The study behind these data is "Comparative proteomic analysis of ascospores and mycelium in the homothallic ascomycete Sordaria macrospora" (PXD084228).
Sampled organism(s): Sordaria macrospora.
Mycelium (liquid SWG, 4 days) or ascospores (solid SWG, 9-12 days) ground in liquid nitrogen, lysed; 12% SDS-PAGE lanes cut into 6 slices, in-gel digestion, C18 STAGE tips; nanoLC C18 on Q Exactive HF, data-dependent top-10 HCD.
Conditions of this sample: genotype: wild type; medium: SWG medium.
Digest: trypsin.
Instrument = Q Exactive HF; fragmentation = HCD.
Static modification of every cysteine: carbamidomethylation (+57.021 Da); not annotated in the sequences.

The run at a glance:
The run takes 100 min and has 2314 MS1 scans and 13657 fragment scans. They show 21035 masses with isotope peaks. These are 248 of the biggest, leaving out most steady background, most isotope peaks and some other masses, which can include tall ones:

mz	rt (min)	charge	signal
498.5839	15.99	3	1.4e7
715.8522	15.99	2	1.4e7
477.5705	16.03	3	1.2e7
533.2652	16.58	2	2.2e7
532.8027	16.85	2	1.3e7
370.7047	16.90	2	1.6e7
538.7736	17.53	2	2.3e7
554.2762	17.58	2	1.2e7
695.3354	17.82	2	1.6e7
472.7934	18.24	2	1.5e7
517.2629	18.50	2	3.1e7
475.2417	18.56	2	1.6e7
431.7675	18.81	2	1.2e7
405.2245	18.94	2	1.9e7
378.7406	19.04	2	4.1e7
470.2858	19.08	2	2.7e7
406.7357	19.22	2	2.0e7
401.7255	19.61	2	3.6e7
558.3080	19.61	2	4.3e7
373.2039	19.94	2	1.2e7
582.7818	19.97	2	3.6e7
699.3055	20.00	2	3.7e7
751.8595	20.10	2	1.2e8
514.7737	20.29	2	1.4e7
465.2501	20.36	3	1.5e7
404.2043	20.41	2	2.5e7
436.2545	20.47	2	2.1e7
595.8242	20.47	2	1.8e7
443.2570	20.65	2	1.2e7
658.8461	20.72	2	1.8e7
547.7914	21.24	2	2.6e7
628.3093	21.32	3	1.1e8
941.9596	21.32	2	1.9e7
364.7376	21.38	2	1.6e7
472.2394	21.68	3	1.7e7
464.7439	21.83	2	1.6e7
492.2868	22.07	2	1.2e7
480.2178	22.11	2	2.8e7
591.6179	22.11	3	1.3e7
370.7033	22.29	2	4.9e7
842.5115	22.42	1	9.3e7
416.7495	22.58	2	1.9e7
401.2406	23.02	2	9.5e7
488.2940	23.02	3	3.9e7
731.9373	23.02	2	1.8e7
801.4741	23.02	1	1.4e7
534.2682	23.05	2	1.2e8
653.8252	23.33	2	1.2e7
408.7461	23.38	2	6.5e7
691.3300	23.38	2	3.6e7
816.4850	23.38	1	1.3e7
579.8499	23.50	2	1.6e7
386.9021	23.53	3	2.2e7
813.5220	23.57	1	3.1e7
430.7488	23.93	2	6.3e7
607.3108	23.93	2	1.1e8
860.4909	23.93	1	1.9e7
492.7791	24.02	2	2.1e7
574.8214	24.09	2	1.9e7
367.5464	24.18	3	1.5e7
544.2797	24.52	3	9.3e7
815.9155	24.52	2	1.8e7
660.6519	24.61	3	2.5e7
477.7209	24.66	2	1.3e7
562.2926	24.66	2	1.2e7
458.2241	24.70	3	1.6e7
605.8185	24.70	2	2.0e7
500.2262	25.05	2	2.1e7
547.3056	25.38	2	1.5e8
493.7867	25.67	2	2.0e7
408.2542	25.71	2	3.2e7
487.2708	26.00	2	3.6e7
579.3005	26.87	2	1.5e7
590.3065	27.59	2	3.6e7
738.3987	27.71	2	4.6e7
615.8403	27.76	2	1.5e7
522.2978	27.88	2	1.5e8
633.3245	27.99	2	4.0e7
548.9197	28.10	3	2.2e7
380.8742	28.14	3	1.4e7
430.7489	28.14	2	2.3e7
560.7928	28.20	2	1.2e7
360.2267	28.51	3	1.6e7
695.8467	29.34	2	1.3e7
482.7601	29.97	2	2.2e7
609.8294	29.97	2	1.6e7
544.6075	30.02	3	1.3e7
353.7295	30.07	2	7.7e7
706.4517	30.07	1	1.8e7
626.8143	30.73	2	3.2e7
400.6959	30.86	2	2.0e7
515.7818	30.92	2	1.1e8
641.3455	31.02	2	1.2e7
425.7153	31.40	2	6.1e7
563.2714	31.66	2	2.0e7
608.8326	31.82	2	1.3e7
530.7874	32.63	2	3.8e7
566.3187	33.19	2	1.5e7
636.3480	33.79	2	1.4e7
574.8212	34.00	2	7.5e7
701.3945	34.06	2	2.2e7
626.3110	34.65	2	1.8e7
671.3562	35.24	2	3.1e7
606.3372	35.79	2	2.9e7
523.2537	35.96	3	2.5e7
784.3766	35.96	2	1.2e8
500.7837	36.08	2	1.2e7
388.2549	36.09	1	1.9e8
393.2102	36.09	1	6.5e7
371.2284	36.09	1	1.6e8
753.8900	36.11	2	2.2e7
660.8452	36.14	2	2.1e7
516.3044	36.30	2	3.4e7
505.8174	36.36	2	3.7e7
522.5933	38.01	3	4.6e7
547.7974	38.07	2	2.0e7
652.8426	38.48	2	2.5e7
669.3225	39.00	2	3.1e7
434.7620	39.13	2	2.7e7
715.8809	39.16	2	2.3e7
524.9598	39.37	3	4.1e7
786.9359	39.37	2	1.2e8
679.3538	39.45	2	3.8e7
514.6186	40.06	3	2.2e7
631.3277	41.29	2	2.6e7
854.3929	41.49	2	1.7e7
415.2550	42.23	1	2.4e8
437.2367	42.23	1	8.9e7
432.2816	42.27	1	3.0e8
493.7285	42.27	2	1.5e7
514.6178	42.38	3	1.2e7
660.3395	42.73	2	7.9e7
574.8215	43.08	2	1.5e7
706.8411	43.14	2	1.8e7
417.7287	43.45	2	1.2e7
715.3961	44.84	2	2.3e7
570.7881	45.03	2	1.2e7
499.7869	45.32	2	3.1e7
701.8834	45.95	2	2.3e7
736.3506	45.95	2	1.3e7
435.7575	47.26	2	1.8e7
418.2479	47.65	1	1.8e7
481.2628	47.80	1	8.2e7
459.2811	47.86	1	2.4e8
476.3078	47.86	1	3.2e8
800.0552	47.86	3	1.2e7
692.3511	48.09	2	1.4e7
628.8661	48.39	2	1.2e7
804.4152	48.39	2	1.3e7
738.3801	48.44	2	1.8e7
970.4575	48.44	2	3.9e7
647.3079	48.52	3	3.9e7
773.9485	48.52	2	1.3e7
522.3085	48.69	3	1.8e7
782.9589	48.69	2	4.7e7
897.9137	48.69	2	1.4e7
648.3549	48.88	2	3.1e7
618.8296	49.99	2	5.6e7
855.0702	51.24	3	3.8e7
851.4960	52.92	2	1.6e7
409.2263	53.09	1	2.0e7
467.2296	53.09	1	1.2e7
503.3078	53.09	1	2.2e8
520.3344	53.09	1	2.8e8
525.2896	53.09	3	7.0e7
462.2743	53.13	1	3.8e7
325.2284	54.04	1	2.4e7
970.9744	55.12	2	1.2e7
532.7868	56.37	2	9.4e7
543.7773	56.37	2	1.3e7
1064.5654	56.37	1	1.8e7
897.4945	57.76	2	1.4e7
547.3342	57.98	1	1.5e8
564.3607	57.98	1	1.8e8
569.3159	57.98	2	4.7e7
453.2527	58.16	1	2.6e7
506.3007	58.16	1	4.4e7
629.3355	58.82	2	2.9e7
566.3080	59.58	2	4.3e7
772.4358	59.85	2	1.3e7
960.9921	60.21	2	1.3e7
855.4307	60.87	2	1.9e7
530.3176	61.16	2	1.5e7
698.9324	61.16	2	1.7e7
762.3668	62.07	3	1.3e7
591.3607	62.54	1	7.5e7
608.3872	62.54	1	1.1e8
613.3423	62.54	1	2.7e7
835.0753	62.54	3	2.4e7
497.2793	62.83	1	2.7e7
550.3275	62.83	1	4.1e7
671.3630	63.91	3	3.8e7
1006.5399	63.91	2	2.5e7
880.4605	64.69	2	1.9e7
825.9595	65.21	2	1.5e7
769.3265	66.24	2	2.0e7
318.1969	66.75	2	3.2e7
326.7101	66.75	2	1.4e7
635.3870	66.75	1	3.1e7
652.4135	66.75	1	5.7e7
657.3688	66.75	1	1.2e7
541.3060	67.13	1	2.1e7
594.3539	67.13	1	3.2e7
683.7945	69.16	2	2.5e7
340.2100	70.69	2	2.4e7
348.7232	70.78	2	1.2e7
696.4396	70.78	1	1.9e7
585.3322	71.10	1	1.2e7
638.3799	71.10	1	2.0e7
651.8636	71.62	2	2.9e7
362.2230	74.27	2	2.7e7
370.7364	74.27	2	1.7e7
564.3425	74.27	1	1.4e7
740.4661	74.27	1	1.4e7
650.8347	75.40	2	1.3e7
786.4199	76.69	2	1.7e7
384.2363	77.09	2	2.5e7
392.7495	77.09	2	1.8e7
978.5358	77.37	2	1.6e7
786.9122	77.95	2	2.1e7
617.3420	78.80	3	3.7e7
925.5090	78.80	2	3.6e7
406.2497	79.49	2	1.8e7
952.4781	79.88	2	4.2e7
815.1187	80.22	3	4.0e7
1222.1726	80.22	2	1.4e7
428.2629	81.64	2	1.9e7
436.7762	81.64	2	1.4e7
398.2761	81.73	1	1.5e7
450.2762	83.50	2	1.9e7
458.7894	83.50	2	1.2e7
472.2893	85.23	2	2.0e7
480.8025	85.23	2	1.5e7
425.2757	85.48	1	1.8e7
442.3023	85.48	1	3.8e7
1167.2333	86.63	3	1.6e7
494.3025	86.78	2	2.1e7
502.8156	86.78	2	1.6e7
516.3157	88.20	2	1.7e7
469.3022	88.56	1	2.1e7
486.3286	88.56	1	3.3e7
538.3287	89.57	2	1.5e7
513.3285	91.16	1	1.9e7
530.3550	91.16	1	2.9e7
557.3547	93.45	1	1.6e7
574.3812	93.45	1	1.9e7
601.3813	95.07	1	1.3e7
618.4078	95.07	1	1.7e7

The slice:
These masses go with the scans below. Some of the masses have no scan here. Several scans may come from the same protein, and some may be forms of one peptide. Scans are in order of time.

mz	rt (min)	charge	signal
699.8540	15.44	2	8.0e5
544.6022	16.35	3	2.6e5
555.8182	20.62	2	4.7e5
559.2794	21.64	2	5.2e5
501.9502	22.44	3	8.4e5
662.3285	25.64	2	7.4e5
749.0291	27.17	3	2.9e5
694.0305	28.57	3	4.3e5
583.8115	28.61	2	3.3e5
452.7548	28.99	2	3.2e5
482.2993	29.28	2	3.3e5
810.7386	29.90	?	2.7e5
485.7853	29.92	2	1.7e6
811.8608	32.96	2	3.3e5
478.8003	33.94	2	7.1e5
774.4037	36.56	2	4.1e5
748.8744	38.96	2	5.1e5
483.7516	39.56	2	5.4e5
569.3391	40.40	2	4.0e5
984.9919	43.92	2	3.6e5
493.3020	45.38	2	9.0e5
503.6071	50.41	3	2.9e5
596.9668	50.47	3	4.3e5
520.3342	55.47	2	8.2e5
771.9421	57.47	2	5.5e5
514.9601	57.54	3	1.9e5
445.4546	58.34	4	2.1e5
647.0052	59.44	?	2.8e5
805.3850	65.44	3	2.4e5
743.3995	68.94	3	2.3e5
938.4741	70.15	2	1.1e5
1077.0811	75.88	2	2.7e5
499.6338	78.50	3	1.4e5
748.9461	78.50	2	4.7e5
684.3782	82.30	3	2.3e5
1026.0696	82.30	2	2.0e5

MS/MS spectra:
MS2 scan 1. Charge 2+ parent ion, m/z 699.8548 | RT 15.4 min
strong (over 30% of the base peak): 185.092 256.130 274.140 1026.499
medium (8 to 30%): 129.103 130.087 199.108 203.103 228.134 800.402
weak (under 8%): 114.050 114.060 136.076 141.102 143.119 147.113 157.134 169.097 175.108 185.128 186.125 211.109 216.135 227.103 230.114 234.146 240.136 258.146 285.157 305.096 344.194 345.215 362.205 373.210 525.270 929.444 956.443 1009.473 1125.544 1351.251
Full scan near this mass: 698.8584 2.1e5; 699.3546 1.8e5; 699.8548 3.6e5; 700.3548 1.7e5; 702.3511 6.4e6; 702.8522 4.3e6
Shortlist:
  TTAVPEPQQQSGR	90%
From: DNA damage-inducible protein 1 (SMACR_01698, A0A8S8ZYK0)
Annotation:
- 800.40: y7
- 929.44: y8
- 1026.50: y9
- 203.10: b2
- 274.14: b3
- 373.21: b4
- 1009.47: y9-17
- 185.09: b2-18
- 256.13: b3-18
- 175.11: a2
- 345.22: a4
- 199.11: int PE-28
- 227.10: int PE

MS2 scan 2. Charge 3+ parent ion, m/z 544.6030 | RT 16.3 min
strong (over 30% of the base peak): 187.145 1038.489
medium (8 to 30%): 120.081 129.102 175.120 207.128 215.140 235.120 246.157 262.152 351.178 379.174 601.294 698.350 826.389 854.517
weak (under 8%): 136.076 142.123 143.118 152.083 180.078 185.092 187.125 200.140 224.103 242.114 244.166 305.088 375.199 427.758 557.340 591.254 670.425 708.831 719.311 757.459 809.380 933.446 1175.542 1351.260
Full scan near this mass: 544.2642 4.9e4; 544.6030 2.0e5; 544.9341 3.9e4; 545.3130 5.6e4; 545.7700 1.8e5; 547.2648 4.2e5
Shortlist:
  TLSGPHPDQPPEEAR picked at isotope +1	99%
From: Mevalonate kinase (SMACR_03091, A0A8S8ZBY9)
Annotation:
- 175.12: y1
- 246.16: y2
- 375.20: y3
- 601.29: y5
- 698.35: y6
- 1038.49: y9
- 1175.54: y10
- 708.83: y13^2
- 215.14: b2
- 933.45: b9
- 809.38: y7-17
- 187.15: a2
- 224.10: int SGP-18
- 235.12: int PH
- 242.11: int SGP
- 379.17: int SGPH

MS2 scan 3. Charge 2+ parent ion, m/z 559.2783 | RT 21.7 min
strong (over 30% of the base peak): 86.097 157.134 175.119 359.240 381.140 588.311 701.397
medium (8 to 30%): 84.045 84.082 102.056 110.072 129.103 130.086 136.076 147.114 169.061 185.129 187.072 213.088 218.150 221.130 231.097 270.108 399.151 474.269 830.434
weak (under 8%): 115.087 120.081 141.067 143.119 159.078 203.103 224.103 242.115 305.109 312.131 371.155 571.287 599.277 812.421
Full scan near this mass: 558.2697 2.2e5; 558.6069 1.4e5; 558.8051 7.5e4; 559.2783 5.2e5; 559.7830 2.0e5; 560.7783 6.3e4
Shortlist:
  EGTEINDALR	99%
From: Acetyl-coenzyme A synthetase (SMACR_04207, A0A8S8ZCQ0)
Annotation:
- 175.12: y1
- 359.24: y3
- 474.27: y4
- 588.31: y5
- 701.40: y6
- 830.43: y7
- 187.07: b2
- 571.29: y5-17
- 812.42: y7-18
- 169.06: b2-18
- 270.11: b3-18
- 399.15: b4-18
- 102.06: a1
- 159.08: a2
- 157.13: int AL-28
- 185.13: int AL
- 203.10: int TE-28
- 213.09: int TE-18
- 231.10: int TE
- 84.05: immonium E-18
- 86.10: immonium L/I

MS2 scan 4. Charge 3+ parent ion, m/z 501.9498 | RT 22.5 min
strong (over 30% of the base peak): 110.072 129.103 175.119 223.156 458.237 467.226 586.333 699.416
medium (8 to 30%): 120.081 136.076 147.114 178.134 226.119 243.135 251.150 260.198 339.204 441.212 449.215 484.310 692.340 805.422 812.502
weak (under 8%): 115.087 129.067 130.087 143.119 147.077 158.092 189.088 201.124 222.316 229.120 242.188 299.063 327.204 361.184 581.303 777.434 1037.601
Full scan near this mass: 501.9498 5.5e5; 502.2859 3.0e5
Shortlist:
  HIDTPQLLKPADR	99%
From: Beta-lactamase-related domain-containing protein (SMACR_00017, A0A8S8ZJY4)
Annotation:
- 175.12: y1
- 361.18: y3
- 458.24: y4
- 586.33: y5
- 699.42: y6
- 812.50: y7
- 251.15: b2
- 467.23: b4
- 692.34: b6
- 805.42: b7
- 158.09: y1-17
- 441.21: y4-17
- 449.22: b4-18
- 223.16: a2
- 201.12: int ID-28
- 226.12: int PQ
- 229.12: int ID
- 242.19: int LK
- 339.20: int PQL
- 110.07: immonium H

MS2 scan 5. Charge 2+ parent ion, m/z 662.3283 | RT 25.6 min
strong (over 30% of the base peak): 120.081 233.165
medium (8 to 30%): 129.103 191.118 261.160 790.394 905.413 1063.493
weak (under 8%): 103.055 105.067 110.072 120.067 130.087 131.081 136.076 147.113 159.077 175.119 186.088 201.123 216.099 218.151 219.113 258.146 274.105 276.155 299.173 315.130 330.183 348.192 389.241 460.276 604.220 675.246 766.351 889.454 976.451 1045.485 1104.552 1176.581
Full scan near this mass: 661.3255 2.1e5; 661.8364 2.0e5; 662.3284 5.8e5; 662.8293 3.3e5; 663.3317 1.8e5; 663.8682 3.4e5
Shortlist:
  FLSADSNEALEK	99%
From: Mevalonate kinase (SMACR_03091, A0A8S8ZBY9)
Annotation:
- 147.11: y1
- 276.16: y2
- 389.24: y3
- 460.28: y4
- 790.39: y7
- 905.41: y8
- 976.45: y9
- 1063.49: y10
- 1176.58: y11
- 261.16: b2
- 348.19: b3
- 129.10: y1-18
- 130.09: y1-17
- 258.15: y2-18
- 1045.49: y10-18
- 330.18: b3-18
- 233.17: a2
- 131.08: int SA-28
- 159.08: int SA
- 201.12: int LS
- 274.11: int SAD
- 315.13: int NEA
- 120.08: immonium F

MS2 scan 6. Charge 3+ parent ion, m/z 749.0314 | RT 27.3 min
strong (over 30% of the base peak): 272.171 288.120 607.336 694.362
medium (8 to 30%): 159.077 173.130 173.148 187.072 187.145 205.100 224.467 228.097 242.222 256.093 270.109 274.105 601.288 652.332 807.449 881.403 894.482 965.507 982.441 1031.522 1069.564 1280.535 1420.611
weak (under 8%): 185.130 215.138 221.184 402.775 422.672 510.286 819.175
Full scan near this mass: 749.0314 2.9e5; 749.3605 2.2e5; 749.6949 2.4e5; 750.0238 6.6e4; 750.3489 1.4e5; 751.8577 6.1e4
Shortlist:
  DGTLNYSHATGYASLSPTHPR	90%
From: Beta-lactamase-related domain-containing protein (SMACR_00017, A0A8S8ZJY4)
Annotation:
- 272.17: y2
- 510.29: y4
- 607.34: y5
- 694.36: y6
- 807.45: y7
- 894.48: y8
- 965.51: y9
- 274.11: b3
- 1280.54: b12
- 256.09: b3-18
- 1420.61: b14-18
- 159.08: int GT
- 187.15: int TL-28
- 215.14: int TL

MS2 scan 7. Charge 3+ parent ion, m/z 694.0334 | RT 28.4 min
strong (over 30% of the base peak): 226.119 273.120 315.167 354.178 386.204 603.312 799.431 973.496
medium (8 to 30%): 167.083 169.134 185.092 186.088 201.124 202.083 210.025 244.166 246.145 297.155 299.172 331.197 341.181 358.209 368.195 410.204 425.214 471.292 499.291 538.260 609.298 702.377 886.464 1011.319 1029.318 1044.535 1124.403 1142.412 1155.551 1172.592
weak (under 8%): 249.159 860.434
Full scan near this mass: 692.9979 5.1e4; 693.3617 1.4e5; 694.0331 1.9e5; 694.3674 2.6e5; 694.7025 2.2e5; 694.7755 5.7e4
Shortlist:
  ISNAIPSPQQASSPVGSQSPK	99%
From: phosphoserine phosphatase (SMACR_05447, A0A8S8ZJR3)
Annotation:
- 244.17: y2
- 331.20: y3
- 603.31: y6
- 702.38: y7
- 799.43: y8
- 886.46: y9
- 973.50: y10
- 1044.54: y11
- 1172.59: y12
- 201.12: b2
- 315.17: b3
- 386.20: b4
- 499.29: b5
- 297.16: b3-18
- 368.20: b4-18
- 358.21: a4
- 471.29: a5
- 167.08: int PS-18
- 185.09: int PS
- 186.09: int NA
- 202.08: int SN
- 226.12: int PQ
- 273.12: int SNA
- 299.17: int NAI
- 341.18: int SPVG
- 354.18: int PQQ
- 410.20: int PSPQ
- 425.21: int PQQA
- 538.26: int PSPQQ
- 609.30: int PSPQQA

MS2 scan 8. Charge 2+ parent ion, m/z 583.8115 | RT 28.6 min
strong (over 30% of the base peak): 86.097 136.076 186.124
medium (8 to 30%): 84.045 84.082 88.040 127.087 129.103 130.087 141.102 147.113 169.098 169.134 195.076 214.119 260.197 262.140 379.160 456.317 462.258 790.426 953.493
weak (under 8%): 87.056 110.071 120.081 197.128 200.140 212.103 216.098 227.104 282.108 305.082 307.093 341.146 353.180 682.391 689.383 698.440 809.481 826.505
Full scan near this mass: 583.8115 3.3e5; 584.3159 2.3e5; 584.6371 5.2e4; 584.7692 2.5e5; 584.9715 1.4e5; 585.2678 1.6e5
Shortlist:
  NVYTNISLDK	99%
From: COP9 signalosome complex subunit 3 (SMACR_08382, A0A8S8ZQQ6)
Annotation:
- 147.11: y1
- 262.14: y2
- 462.26: y4
- 689.38: y6
- 790.43: y7
- 953.49: y8
- 214.12: b2
- 129.10: y1-18
- 130.09: y1-17
- 87.06: a1
- 186.12: a2
- 216.10: int TN
- 379.16: int YTN
- 84.08: immonium K-17
- 86.10: immonium L/I
- 88.04: immonium D
- 136.08: immonium Y

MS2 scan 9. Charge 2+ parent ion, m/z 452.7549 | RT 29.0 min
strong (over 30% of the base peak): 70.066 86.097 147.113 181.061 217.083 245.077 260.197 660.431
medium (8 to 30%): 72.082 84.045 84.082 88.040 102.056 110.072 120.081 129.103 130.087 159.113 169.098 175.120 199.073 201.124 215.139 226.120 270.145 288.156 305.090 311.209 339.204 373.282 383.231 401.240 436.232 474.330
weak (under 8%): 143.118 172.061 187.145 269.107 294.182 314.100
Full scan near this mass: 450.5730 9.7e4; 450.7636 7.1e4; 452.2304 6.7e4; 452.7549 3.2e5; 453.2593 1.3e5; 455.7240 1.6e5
Shortlist:
  DESVTLLK	99%
From: 1,3-beta-glucanosyltransferase (SMACR_06772, A0A8S8ZPZ2)
Annotation:
- 147.11: y1
- 260.20: y2
- 373.28: y3
- 474.33: y4
- 660.43: y6
- 245.08: b2
- 129.10: y1-18
- 130.09: y1-17
- 314.10: b3-18
- 88.04: a1
- 217.08: a2
- 187.15: int TL-28
- 201.12: int VT
- 215.14: int TL
- 270.15: int SVT-18
- 288.16: int SVT
- 401.24: int SVTL
- 72.08: immonium V
- 84.05: immonium E-18
- 84.08: immonium K-17
- 86.10: immonium L/I
- 102.06: immonium E

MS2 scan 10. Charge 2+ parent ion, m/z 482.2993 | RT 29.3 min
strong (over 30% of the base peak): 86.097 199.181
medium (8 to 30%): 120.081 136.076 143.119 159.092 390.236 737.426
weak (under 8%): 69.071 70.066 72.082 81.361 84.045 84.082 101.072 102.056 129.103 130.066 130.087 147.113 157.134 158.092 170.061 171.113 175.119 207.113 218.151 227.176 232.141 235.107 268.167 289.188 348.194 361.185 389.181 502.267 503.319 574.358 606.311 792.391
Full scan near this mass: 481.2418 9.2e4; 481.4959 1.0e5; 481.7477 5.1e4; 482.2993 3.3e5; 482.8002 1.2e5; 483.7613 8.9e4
Shortlist:
  IIYALTAAK	99%
From: AMP-dependent synthetase/ligase domain-containing protein (SMACR_03238, A0A8S8ZUA7)
Annotation:
- 147.11: y1
- 218.15: y2
- 289.19: y3
- 503.32: y5
- 737.43: y7
- 227.18: b2
- 390.24: b3
- 574.36: b5
- 129.10: y1-18
- 130.09: y1-17
- 199.18: a2
- 207.11: int YA-28
- 235.11: int YA
- 348.19: int IYA
- 84.08: immonium K-17
- 86.10: immonium L/I
- 136.08: immonium Y

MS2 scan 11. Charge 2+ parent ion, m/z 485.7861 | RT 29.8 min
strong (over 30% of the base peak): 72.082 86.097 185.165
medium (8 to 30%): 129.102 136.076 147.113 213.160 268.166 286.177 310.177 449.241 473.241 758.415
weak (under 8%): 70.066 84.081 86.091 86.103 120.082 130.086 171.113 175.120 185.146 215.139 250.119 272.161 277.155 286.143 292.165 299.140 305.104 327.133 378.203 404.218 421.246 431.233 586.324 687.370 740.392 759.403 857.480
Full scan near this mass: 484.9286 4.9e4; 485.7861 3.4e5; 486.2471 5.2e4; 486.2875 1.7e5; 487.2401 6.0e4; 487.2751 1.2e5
Shortlist:
  LVATLYYK	99%
From: phosphoserine phosphatase (SMACR_05447, A0A8S8ZJR3)
Annotation:
- 147.11: y1
- 310.18: y2
- 473.24: y3
- 586.32: y4
- 687.37: y5
- 758.42: y6
- 857.48: y7
- 213.16: b2
- 129.10: y1-18
- 130.09: y1-17
- 292.17: y2-18
- 740.39: y6-18
- 185.17: a2
- 171.11: int VA
- 215.14: int TL
- 268.17: int ATL-18
- 272.16: int VAT
- 277.16: int LY
- 286.18: int ATL
- 299.14: int YY-28
- 327.13: int YY
- 378.20: int TLY
- 449.24: int ATLY
- 72.08: immonium V
- 84.08: immonium K-17
- 86.10: immonium L/I
- 136.08: immonium Y

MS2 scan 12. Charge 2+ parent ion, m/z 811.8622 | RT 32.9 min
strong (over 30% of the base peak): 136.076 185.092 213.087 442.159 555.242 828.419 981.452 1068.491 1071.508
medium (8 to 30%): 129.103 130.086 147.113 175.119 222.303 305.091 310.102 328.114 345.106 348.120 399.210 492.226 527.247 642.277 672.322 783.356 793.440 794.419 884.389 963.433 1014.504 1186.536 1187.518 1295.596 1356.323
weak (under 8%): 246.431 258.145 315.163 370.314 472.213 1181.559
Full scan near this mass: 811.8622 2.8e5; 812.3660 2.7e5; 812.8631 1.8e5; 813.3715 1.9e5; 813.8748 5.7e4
Shortlist:
  DPDGGLSPTGSFSEEK	99%
From: Glycosyl transferase CAP10 domain-containing protein (SMACR_02192, A0A8S8ZSW0)
Annotation:
- 147.11: y1
- 492.23: y4
- 783.36: y7
- 884.39: y8
- 981.45: y9
- 1068.49: y10
- 1181.56: y11
- 1295.60: y13
- 213.09: b2
- 328.11: b3
- 442.16: b5
- 555.24: b6
- 642.28: b7
- 129.10: y1-18
- 130.09: y1-17
- 258.15: y2-18
- 963.43: y9-18
- 310.10: b3-18
- 185.09: a2
- 527.25: a6

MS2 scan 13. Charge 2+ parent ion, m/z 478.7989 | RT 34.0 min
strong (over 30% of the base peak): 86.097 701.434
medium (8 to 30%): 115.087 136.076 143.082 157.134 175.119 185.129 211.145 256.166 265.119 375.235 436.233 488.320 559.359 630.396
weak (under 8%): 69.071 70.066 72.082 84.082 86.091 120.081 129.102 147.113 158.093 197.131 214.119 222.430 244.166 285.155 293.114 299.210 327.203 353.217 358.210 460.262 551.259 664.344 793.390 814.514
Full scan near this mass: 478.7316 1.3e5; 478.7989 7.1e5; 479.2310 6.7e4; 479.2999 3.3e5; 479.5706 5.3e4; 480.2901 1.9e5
Shortlist:
  AAIAAAISLR	99%
From: Mevalonate kinase (SMACR_03091, A0A8S8ZBY9)
Annotation:
- 175.12: y1
- 375.24: y3
- 488.32: y4
- 559.36: y5
- 630.40: y6
- 701.43: y7
- 814.51: y8
- 143.08: b2
- 256.17: b3
- 327.20: b4
- 158.09: y1-17
- 358.21: y3-17
- 115.09: a2
- 299.21: a4
- 157.13: int AI-28
- 185.13: int AI
- 214.12: int AAA
- 86.10: immonium L/I

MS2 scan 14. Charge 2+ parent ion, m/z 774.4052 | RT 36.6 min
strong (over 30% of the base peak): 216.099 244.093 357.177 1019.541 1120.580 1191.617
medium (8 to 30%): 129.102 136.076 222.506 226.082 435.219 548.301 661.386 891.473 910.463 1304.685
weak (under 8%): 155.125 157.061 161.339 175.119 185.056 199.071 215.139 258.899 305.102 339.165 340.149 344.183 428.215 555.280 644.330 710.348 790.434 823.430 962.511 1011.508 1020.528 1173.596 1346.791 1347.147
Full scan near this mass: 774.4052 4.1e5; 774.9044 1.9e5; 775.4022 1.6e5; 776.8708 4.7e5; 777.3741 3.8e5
Shortlist:
  NELATGATEIINSSK	99%
From: Uncharacterized protein (SMACR_02856, A0A8S8ZPR3)
Annotation:
- 435.22: y4
- 548.30: y5
- 661.39: y6
- 790.43: y7
- 891.47: y8
- 962.51: y9
- 1019.54: y10
- 1120.58: y11
- 1191.62: y12
- 1304.69: y13
- 244.09: b2
- 357.18: b3
- 428.22: b4
- 129.10: y1-18
- 1173.60: y12-18
- 226.08: b2-18
- 339.17: b3-18
- 340.15: b3-17
- 216.10: a2
- 344.18: int TEI

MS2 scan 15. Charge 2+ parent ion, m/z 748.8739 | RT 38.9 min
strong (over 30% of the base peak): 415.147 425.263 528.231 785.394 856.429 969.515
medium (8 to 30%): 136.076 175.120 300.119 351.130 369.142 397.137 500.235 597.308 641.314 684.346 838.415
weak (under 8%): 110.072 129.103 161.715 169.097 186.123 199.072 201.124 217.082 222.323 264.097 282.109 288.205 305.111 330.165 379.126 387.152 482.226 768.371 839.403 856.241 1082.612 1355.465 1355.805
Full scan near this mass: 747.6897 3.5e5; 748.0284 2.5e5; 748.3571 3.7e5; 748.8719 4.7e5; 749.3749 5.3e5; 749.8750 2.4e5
Shortlist:
  (-17.03)-QSTDLLATSGDHLR	99%
From: Uncharacterized protein (SMACR_07427, A0A8S8ZP71)
Annotation:
- 175.12: y1
- 288.21: y2
- 425.26: y3
- 597.31: y5
- 684.35: y6
- 785.39: y7
- 856.43: y8
- 969.52: y9
- 1082.61: y10
- 199.07: b2
- 300.12: b3
- 415.15: b4
- 528.23: b5
- 641.31: b6
- 768.37: y7-17
- 838.42: y8-18
- 839.40: y8-17
- 282.11: b3-18
- 397.14: b4-18
- 387.15: a4
- 500.24: a5
- 217.08: int TD
- 330.17: int TDL
- 110.07: immonium H

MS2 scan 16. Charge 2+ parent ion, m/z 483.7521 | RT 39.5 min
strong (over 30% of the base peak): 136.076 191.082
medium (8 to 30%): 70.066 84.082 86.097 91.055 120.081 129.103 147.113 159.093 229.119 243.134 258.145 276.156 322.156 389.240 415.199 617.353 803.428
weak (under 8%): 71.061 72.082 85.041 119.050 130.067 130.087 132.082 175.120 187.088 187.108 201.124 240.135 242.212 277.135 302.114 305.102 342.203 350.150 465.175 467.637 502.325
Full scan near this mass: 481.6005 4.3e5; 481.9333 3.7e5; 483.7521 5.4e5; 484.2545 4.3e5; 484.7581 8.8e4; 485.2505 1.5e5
Shortlist:
  YWDIIEK	99%
From: Acetyl-coenzyme A synthetase (SMACR_04207, A0A8S8ZCQ0)
Annotation:
- 147.11: y1
- 276.16: y2
- 389.24: y3
- 502.33: y4
- 617.35: y5
- 803.43: y6
- 350.15: b2
- 465.18: b3
- 129.10: y1-18
- 130.09: y1-17
- 258.15: y2-18
- 322.16: a2
- 201.12: int DI-28
- 229.12: int DI
- 243.13: int IE
- 302.11: int WD
- 342.20: int DII
- 415.20: int WDI
- 84.08: immonium K-17
- 86.10: immonium L/I
- 136.08: immonium Y
- 159.09: immonium W

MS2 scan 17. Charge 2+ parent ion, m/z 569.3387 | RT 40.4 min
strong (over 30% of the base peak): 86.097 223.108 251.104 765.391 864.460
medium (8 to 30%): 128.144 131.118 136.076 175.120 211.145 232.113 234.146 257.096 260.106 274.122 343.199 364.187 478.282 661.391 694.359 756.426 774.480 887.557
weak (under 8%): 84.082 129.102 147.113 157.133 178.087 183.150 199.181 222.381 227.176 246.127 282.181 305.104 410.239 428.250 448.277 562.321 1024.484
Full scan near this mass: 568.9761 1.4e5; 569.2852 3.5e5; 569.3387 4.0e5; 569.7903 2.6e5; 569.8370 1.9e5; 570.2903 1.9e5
Shortlist:
  SYLLVNTLSK	90%
From: Mevalonate kinase (SMACR_03091, A0A8S8ZBY9)
Annotation:
- 147.11: y1
- 234.15: y2
- 448.28: y4
- 562.32: y5
- 661.39: y6
- 774.48: y7
- 887.56: y8
- 251.10: b2
- 364.19: b3
- 129.10: y1-18
- 223.11: a2
- 199.18: int LL-28
- 227.18: int LL
- 428.25: int LVNT
- 84.08: immonium K-17
- 86.10: immonium L/I
- 136.08: immonium Y
Probable second peptide in the scan: ICVATDVFGR, charge 2, m/z 569.29; its peaks: y1 175.12, b2 274.12, y4 478.28, y7 765.39, y8 864.46, y9 1024.48

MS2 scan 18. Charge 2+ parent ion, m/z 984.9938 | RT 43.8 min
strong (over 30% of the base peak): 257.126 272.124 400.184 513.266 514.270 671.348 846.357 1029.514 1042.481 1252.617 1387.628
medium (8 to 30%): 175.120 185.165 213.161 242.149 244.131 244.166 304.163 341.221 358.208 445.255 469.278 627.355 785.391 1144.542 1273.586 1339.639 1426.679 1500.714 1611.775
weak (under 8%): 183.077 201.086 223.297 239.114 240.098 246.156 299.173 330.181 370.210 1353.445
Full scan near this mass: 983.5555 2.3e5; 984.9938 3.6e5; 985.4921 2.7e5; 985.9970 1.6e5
Shortlist:
  VIQQLNEDPFNPEAQAR	99%
From: DNA damage-inducible protein 1 (SMACR_01698, A0A8S8ZYK0)
Annotation:
- 175.12: y1
- 246.16: y2
- 445.26: y4
- 671.35: y6
- 785.39: y7
- 1029.51: y9
- 1144.54: y10
- 1273.59: y11
- 1387.63: y12
- 1500.71: y13
- 213.16: b2
- 341.22: b3
- 469.28: b4
- 185.17: a2
- 370.21: int IQQ
- 400.18: int EAQA

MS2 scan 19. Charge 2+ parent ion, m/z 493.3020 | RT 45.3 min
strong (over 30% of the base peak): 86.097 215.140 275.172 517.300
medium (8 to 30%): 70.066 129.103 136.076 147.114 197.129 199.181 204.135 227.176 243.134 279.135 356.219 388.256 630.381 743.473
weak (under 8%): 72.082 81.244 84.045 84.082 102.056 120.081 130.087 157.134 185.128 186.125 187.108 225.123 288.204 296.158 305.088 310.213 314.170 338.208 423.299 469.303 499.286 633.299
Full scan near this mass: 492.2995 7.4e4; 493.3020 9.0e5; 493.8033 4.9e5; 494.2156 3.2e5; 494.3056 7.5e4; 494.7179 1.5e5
Shortlist:
  ELLIEIAGK	99%
From: phosphoserine phosphatase (SMACR_05447, A0A8S8ZJR3)
Annotation:
- 147.11: y1
- 204.14: y2
- 275.17: y3
- 388.26: y4
- 517.30: y5
- 630.38: y6
- 743.47: y7
- 243.13: b2
- 356.22: b3
- 469.30: b4
- 129.10: y1-18
- 130.09: y1-17
- 186.13: y2-18
- 187.11: y2-17
- 499.29: y5-18
- 225.12: b2-18
- 338.21: b3-18
- 102.06: a1
- 215.14: a2
- 157.13: int IA-28
- 185.13: int IA
- 199.18: int LL-28
- 227.18: int LL
- 314.17: int EIA
- 84.05: immonium E-18
- 84.08: immonium K-17
- 86.10: immonium L/I

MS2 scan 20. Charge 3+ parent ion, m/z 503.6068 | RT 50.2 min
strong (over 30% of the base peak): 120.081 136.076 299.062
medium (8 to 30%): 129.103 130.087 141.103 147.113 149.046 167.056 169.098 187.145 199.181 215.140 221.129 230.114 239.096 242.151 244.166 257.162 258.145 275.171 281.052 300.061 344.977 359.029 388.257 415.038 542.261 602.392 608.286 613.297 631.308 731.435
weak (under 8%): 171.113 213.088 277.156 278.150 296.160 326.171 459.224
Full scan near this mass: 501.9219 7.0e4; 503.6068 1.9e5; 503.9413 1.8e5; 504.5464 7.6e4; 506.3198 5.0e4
Shortlist:
  APPTYTFETIIQK	99%
From: Beta-lactamase-related domain-containing protein (SMACR_00017, A0A8S8ZJY4)
Annotation:
- 147.11: y1
- 275.17: y2
- 388.26: y3
- 602.39: y5
- 731.44: y6
- 169.10: b2
- 631.31: b6
- 129.10: y1-18
- 130.09: y1-17
- 257.16: y2-18
- 258.15: y2-17
- 613.30: b6-18
- 141.10: a2
- 187.15: int TI-28
- 215.14: int TI
- 242.15: int IQ
- 278.15: int PPT-18
- 296.16: int PPT
- 459.22: int PPTY
- 120.08: immonium F
- 136.08: immonium Y

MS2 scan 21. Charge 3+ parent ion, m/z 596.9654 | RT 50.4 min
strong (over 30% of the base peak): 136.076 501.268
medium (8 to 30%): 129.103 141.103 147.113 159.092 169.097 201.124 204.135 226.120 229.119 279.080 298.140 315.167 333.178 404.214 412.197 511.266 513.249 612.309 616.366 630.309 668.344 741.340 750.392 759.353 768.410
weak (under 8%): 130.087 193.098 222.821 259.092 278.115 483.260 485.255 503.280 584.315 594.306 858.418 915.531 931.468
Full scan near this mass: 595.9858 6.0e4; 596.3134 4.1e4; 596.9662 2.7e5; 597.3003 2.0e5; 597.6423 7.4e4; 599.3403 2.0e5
Shortlist:
  TPQWVVGYVEEPAEGK	99%
From: Beta-lactamase-related domain-containing protein (SMACR_00017, A0A8S8ZJY4)
Annotation:
- 147.11: y1
- 204.14: y2
- 333.18: y3
- 404.21: y4
- 501.27: y5
- 630.31: y6
- 759.35: y7
- 858.42: y8
- 513.25: b4
- 612.31: b5
- 768.41: b7
- 931.47: b8
- 129.10: y1-18
- 130.09: y1-17
- 315.17: y3-18
- 483.26: y5-18
- 741.34: y7-18
- 594.31: b5-18
- 750.39: b7-18
- 485.26: a4
- 141.10: int PA-28
- 169.10: int PA
- 201.12: int VE-28
- 226.12: int PQ
- 229.12: int VE
- 259.09: int EE
- 298.14: int EPA
- 412.20: int PQW
- 511.27: int PQWV
- 136.08: immonium Y
- 159.09: immonium W

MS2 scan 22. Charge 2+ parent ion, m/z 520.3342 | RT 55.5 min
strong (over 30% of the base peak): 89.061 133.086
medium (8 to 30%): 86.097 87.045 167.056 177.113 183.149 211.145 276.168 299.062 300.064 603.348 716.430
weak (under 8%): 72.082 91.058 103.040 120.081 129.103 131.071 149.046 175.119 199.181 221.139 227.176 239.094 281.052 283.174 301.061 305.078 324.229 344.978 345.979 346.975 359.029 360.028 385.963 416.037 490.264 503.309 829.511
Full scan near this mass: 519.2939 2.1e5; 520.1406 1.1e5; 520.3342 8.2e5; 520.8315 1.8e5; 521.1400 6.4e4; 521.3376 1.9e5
Shortlist:
  LPLLLVDTR	99%
From: Mevalonate kinase (SMACR_03091, A0A8S8ZBY9)
Annotation:
- 175.12: y1
- 276.17: y2
- 490.26: y4
- 603.35: y5
- 716.43: y6
- 829.51: y7
- 211.15: b2
- 324.23: b3
- 183.15: a2
- 72.08: immonium V
- 86.10: immonium L/I

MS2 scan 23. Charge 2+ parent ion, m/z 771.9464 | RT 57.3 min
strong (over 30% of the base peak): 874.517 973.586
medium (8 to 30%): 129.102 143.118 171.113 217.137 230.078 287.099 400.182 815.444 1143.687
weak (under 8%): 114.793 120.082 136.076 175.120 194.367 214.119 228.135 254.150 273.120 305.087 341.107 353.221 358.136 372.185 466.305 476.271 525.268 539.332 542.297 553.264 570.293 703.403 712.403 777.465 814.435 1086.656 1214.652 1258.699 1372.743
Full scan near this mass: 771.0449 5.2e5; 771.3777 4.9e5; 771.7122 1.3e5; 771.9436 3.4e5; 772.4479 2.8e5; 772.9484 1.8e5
Shortlist:
  AVNDGIVPGVVLYAR	90%
From: Beta-lactamase-related domain-containing protein (SMACR_00017, A0A8S8ZJY4)
Annotation:
- 175.12: y1
- 777.47: y7
- 874.52: y8
- 973.59: y9
- 1086.66: y10
- 1143.69: y11
- 1258.70: y12
- 1372.74: y13
- 171.11: b2
- 400.18: b4
- 570.29: b6
- 703.40: y6-17
- 553.26: b6-17
- 143.12: a2
- 542.30: a6
- 214.12: int VN
- 230.08: int ND
- 254.15: int VPG
- 287.10: int NDG
- 353.22: int VPGV
- 466.31: int PGVVL
- 136.08: immonium Y

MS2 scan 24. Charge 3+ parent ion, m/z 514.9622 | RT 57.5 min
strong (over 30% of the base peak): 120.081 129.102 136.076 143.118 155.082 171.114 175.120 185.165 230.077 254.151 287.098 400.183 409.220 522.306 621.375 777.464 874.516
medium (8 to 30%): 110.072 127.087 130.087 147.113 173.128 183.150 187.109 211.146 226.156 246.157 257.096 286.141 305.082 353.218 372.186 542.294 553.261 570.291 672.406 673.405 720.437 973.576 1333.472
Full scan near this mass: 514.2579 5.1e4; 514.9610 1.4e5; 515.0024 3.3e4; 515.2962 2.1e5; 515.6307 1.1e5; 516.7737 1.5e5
The same neutral mass as scan 23, in a different charge state and at about the same time. The peaks in common include scan 23's b2, b4, b6, y1, y7 and y8.
Shortlist:
  AVNDGIVPGVVLYAR	99%
From: Beta-lactamase-related domain-containing protein (SMACR_00017, A0A8S8ZJY4)
Annotation:
- 175.12: y1
- 246.16: y2
- 409.22: y3
- 522.31: y4
- 621.38: y5
- 720.44: y6
- 777.46: y7
- 874.52: y8
- 171.11: b2
- 400.18: b4
- 570.29: b6
- 553.26: b6-17
- 143.12: a2
- 372.19: a4
- 542.29: a6
- 127.09: int PG-28
- 155.08: int PG
- 230.08: int ND
- 254.15: int VPG
- 286.14: int DGI
- 287.10: int NDG
- 353.22: int VPGV
- 136.08: immonium Y

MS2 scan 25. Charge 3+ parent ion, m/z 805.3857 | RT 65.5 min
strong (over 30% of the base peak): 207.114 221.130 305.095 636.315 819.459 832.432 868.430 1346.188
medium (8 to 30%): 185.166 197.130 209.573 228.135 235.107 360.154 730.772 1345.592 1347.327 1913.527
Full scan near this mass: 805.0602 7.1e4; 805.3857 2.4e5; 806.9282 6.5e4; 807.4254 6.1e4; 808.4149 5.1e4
Shortlist: not identified

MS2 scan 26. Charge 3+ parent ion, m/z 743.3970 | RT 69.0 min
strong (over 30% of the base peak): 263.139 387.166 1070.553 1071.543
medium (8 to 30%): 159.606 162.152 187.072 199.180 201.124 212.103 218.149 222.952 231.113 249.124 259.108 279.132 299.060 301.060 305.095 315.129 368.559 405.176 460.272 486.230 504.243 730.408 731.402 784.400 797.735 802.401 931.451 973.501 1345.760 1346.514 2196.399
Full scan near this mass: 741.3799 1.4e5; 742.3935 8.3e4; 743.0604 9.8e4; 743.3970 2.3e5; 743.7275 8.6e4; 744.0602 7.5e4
Shortlist:
  EFQVLNAELLPNEGNVELAK picked at isotope +1	90%
From: COP9 signalosome complex subunit 3 (SMACR_08382, A0A8S8ZQQ6)
Annotation:
- 218.15: y2
- 460.27: y4
- 730.41: y7
- 973.50: y9
- 1070.55: y10
- 405.18: b3
- 504.24: b4
- 802.40: b7
- 931.45: b8
- 201.12: y2-17
- 259.11: b2-18
- 387.17: b3-18
- 486.23: b4-18
- 784.40: b7-18
- 249.12: a2
- 187.07: int EG
- 212.10: int PN
- 315.13: int NAE

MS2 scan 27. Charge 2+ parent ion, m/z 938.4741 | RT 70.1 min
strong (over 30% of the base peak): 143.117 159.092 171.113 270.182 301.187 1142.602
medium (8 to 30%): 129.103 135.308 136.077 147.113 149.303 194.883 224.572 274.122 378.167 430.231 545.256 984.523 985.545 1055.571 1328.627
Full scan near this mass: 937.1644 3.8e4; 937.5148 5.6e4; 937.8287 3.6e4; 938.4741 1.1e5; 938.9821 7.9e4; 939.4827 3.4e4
Shortlist:
  GLVYDWSAGGLLVDEPGK	90%
From: Beta-lactamase-related domain-containing protein (SMACR_00017, A0A8S8ZJY4)
Annotation:
- 147.11: y1
- 301.19: y3
- 430.23: y4
- 545.26: y5
- 984.52: y10
- 1055.57: y11
- 1142.60: y12
- 171.11: b2
- 270.18: b3
- 129.10: y1-18
- 143.12: a2
- 378.17: int VYD
- 136.08: immonium Y
- 159.09: immonium W

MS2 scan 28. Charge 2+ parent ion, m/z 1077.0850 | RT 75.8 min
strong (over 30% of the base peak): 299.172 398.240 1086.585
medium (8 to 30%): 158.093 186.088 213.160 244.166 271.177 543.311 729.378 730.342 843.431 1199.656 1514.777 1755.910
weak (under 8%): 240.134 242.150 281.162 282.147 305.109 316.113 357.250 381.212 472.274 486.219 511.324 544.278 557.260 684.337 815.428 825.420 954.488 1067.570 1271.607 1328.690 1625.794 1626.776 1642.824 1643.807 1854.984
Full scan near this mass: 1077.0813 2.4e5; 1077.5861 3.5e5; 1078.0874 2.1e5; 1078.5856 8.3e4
Shortlist:
  NALVIQGEEIPFLGEADIPK	99%
From: DNA damage-inducible protein 1 (SMACR_01698, A0A8S8ZYK0)
Annotation:
- 244.17: y2
- 357.25: y3
- 472.27: y4
- 543.31: y5
- 729.38: y7
- 1086.59: y10
- 1199.66: y11
- 1514.78: y14
- 1642.82: y15
- 1755.91: y16
- 1854.98: y17
- 186.09: b2
- 299.17: b3
- 398.24: b4
- 511.32: b5
- 954.49: b9
- 1067.57: b10
- 1625.79: y15-17
- 281.16: b3-18
- 282.15: b3-17
- 381.21: b4-17
- 158.09: a2
- 271.18: a3
- 213.16: int LV
- 242.15: int IQ
- 316.11: int GEE
- 544.28: int PFLGE

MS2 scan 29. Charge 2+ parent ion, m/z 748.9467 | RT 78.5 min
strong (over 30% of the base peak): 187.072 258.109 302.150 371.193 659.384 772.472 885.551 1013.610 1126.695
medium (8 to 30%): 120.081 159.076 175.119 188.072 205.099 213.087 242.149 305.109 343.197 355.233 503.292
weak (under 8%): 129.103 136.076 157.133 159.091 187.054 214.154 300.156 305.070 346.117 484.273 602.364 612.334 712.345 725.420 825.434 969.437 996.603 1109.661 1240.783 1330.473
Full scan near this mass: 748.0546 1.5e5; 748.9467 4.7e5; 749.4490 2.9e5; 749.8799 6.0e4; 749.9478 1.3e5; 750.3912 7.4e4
Shortlist:
  DAAILQILGVNTIR	99%
From: 1,3-beta-glucanosyltransferase (SMACR_06772, A0A8S8ZPZ2)
Annotation:
- 175.12: y1
- 503.29: y4
- 602.36: y5
- 659.38: y6
- 772.47: y7
- 885.55: y8
- 1013.61: y9
- 1126.70: y10
- 187.07: b2
- 258.11: b3
- 371.19: b4
- 484.27: b5
- 612.33: b6
- 725.42: b7
- 1109.66: y10-17
- 159.08: a2
- 343.20: a4
- 214.15: int LQ-28
- 242.15: int LQ
- 355.23: int ILQ

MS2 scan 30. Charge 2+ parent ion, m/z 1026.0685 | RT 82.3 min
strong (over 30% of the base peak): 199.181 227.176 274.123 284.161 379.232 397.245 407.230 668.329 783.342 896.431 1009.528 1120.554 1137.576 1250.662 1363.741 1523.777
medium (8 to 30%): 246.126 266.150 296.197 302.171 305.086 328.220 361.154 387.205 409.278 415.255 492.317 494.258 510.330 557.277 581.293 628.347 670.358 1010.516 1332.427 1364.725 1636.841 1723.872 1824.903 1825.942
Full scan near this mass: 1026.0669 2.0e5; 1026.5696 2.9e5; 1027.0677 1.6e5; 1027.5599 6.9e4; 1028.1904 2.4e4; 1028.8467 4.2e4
Shortlist:
  LLTSICILQLLDSSSPYK	99%
From: Beta-lactamase-related domain-containing protein (SMACR_00017, A0A8S8ZJY4)
Annotation:
- 407.23: y3
- 494.26: y4
- 581.29: y5
- 668.33: y6
- 783.34: y7
- 896.43: y8
- 1009.53: y9
- 1137.58: y10
- 1250.66: y11
- 1363.74: y12
- 1523.78: y13
- 1636.84: y14
- 1723.87: y15
- 227.18: b2
- 328.22: b3
- 415.26: b4
- 1120.55: y10-17
- 397.25: b4-18
- 510.33: b5-18
- 670.36: b6-18
- 199.18: a2
- 246.13: int IC-28
- 274.12: int IC
- 284.16: int LTS-18
- 302.17: int LTS
- 361.15: int SIC
- 387.21: int ICI

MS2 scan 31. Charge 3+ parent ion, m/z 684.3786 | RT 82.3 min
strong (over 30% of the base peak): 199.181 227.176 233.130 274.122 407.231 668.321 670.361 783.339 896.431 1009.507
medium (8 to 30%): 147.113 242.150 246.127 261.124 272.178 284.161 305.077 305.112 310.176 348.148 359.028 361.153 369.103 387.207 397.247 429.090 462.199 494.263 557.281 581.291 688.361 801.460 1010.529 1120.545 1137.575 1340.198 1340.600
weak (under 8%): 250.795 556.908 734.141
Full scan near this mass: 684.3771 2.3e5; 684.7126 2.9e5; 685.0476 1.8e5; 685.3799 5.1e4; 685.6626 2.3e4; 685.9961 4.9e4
Same neutral mass as scan 30, in a different charge state and at about the same time. Shared peaks include that scan's y3, y4, y5, y6, y7, y8, y9 and y10.
Shortlist:
  LLTSICILQLLDSSSPYK	99%
From: Beta-lactamase-related domain-containing protein (SMACR_00017, A0A8S8ZJY4)
Annotation:
- 147.11: y1
- 310.18: y2
- 407.23: y3
- 494.26: y4
- 581.29: y5
- 668.32: y6
- 783.34: y7
- 896.43: y8
- 1009.51: y9
- 1137.58: y10
- 227.18: b2
- 688.36: b6
- 801.46: b7
- 1120.55: y10-17
- 397.25: b4-18
- 670.36: b6-18
- 199.18: a2
- 233.13: int PY-28
- 242.15: int LQ
- 246.13: int IC-28
- 261.12: int PY
- 274.12: int IC
- 361.15: int SIC
- 387.21: int ICI
- 462.20: int TSIC

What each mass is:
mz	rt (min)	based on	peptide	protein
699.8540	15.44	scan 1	TTAVPEPQQQSGR	DNA damage-inducible protein 1 (A0A8S8ZYK0)
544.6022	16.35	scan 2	TLSGPHPDQPPEEAR picked at isotope +1	Mevalonate kinase (A0A8S8ZBY9)
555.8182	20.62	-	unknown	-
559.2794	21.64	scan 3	EGTEINDALR	Acetyl-coenzyme A synthetase (A0A8S8ZCQ0)
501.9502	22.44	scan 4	HIDTPQLLKPADR	Beta-lactamase-related domain-containing protein (A0A8S8ZJY4)
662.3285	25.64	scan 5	FLSADSNEALEK	Mevalonate kinase (A0A8S8ZBY9)
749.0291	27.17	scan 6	DGTLNYSHATGYASLSPTHPR	Beta-lactamase-related domain-containing protein (A0A8S8ZJY4)
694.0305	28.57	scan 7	ISNAIPSPQQASSPVGSQSPK	phosphoserine phosphatase (A0A8S8ZJR3)
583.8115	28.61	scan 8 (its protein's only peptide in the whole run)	NVYTNISLDK	COP9 signalosome complex subunit 3 (A0A8S8ZQQ6) (rests on one peptide)
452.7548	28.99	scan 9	DESVTLLK	1,3-beta-glucanosyltransferase (A0A8S8ZPZ2)
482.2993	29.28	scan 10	IIYALTAAK	AMP-dependent synthetase/ligase domain-containing protein (A0A8S8ZUA7)
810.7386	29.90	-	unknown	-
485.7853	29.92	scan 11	LVATLYYK	phosphoserine phosphatase (A0A8S8ZJR3)
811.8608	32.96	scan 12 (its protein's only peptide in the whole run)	DPDGGLSPTGSFSEEK	Glycosyl transferase CAP10 domain-containing protein (A0A8S8ZSW0) (rests on one peptide)
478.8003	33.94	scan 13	AAIAAAISLR	Mevalonate kinase (A0A8S8ZBY9)
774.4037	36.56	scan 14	NELATGATEIINSSK	Uncharacterized protein (A0A8S8ZPR3)
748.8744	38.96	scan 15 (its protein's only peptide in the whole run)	(-17.03)-QSTDLLATSGDHLR	Uncharacterized protein (A0A8S8ZP71) (rests on one peptide)
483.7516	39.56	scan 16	YWDIIEK	Acetyl-coenzyme A synthetase (A0A8S8ZCQ0)
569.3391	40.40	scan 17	SYLLVNTLSK	Mevalonate kinase (A0A8S8ZBY9)
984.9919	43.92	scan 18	VIQQLNEDPFNPEAQAR	DNA damage-inducible protein 1 (A0A8S8ZYK0)
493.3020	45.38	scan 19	ELLIEIAGK	phosphoserine phosphatase (A0A8S8ZJR3)
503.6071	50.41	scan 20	APPTYTFETIIQK	Beta-lactamase-related domain-containing protein (A0A8S8ZJY4)
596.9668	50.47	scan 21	TPQWVVGYVEEPAEGK	Beta-lactamase-related domain-containing protein (A0A8S8ZJY4)
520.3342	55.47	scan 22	LPLLLVDTR	Mevalonate kinase (A0A8S8ZBY9)
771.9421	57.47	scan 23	AVNDGIVPGVVLYAR	Beta-lactamase-related domain-containing protein (A0A8S8ZJY4)
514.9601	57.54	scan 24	AVNDGIVPGVVLYAR	Beta-lactamase-related domain-containing protein (A0A8S8ZJY4)
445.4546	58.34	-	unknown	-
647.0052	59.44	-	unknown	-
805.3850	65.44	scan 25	unknown	-
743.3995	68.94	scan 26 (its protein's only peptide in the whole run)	EFQVLNAELLPNEGNVELAK picked at isotope +1	COP9 signalosome complex subunit 3 (A0A8S8ZQQ6) (rests on one peptide)
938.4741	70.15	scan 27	GLVYDWSAGGLLVDEPGK	Beta-lactamase-related domain-containing protein (A0A8S8ZJY4)
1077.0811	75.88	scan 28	NALVIQGEEIPFLGEADIPK	DNA damage-inducible protein 1 (A0A8S8ZYK0)
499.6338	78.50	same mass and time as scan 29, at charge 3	DAAILQILGVNTIR	1,3-beta-glucanosyltransferase (A0A8S8ZPZ2)
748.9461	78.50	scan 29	DAAILQILGVNTIR	1,3-beta-glucanosyltransferase (A0A8S8ZPZ2)
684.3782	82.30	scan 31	LLTSICILQLLDSSSPYK	Beta-lactamase-related domain-containing protein (A0A8S8ZJY4)
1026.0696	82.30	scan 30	LLTSICILQLLDSSSPYK	Beta-lactamase-related domain-containing protein (A0A8S8ZJY4)

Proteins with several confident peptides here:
- Scans 1, 18 and 28: 3 peptides of DNA damage-inducible protein 1 (SMACR_01698, A0A8S8ZYK0). These scans cover residues 83-95, 159-175 and 309-328 of its 446 residues.
- Scans 2, 5, 13, 17 and 22: 5 peptides of Mevalonate kinase (SMACR_03091, A0A8S8ZBY9). These scans cover residues 102-121, 248-262, 319-327 and 495-506 of its 529 residues.
- Scans 3 and 16: 2 peptides of Acetyl-coenzyme A synthetase (SMACR_04207, A0A8S8ZCQ0). These scans cover residues 358-364 and 584-593 of its 667 residues.
- Scans 4, 6, 20, 21, 23, 24, 27, 30 and 31: 7 peptides of Beta-lactamase-related domain-containing protein (SMACR_00017, A0A8S8ZJY4). These scans cover residues 99-126, 129-149, 165-182, 386-398 and 456-489 of its 554 residues.
- Scans 7, 11 and 19: 3 peptides of phosphoserine phosphatase (SMACR_05447, A0A8S8ZJR3). These scans cover residues 108-115, 121-141 and 420-428 of its 496 residues.
- Scans 8 and 26: 2 peptides of COP9 signalosome complex subunit 3 (SMACR_08382, A0A8S8ZQQ6). These scans cover residues 313-332 and 348-357 of its 496 residues.
- Scans 9 and 29: 2 peptides of 1,3-beta-glucanosyltransferase (SMACR_06772, A0A8S8ZPZ2). These scans cover residues 69-82 and 314-321 of its 492 residues.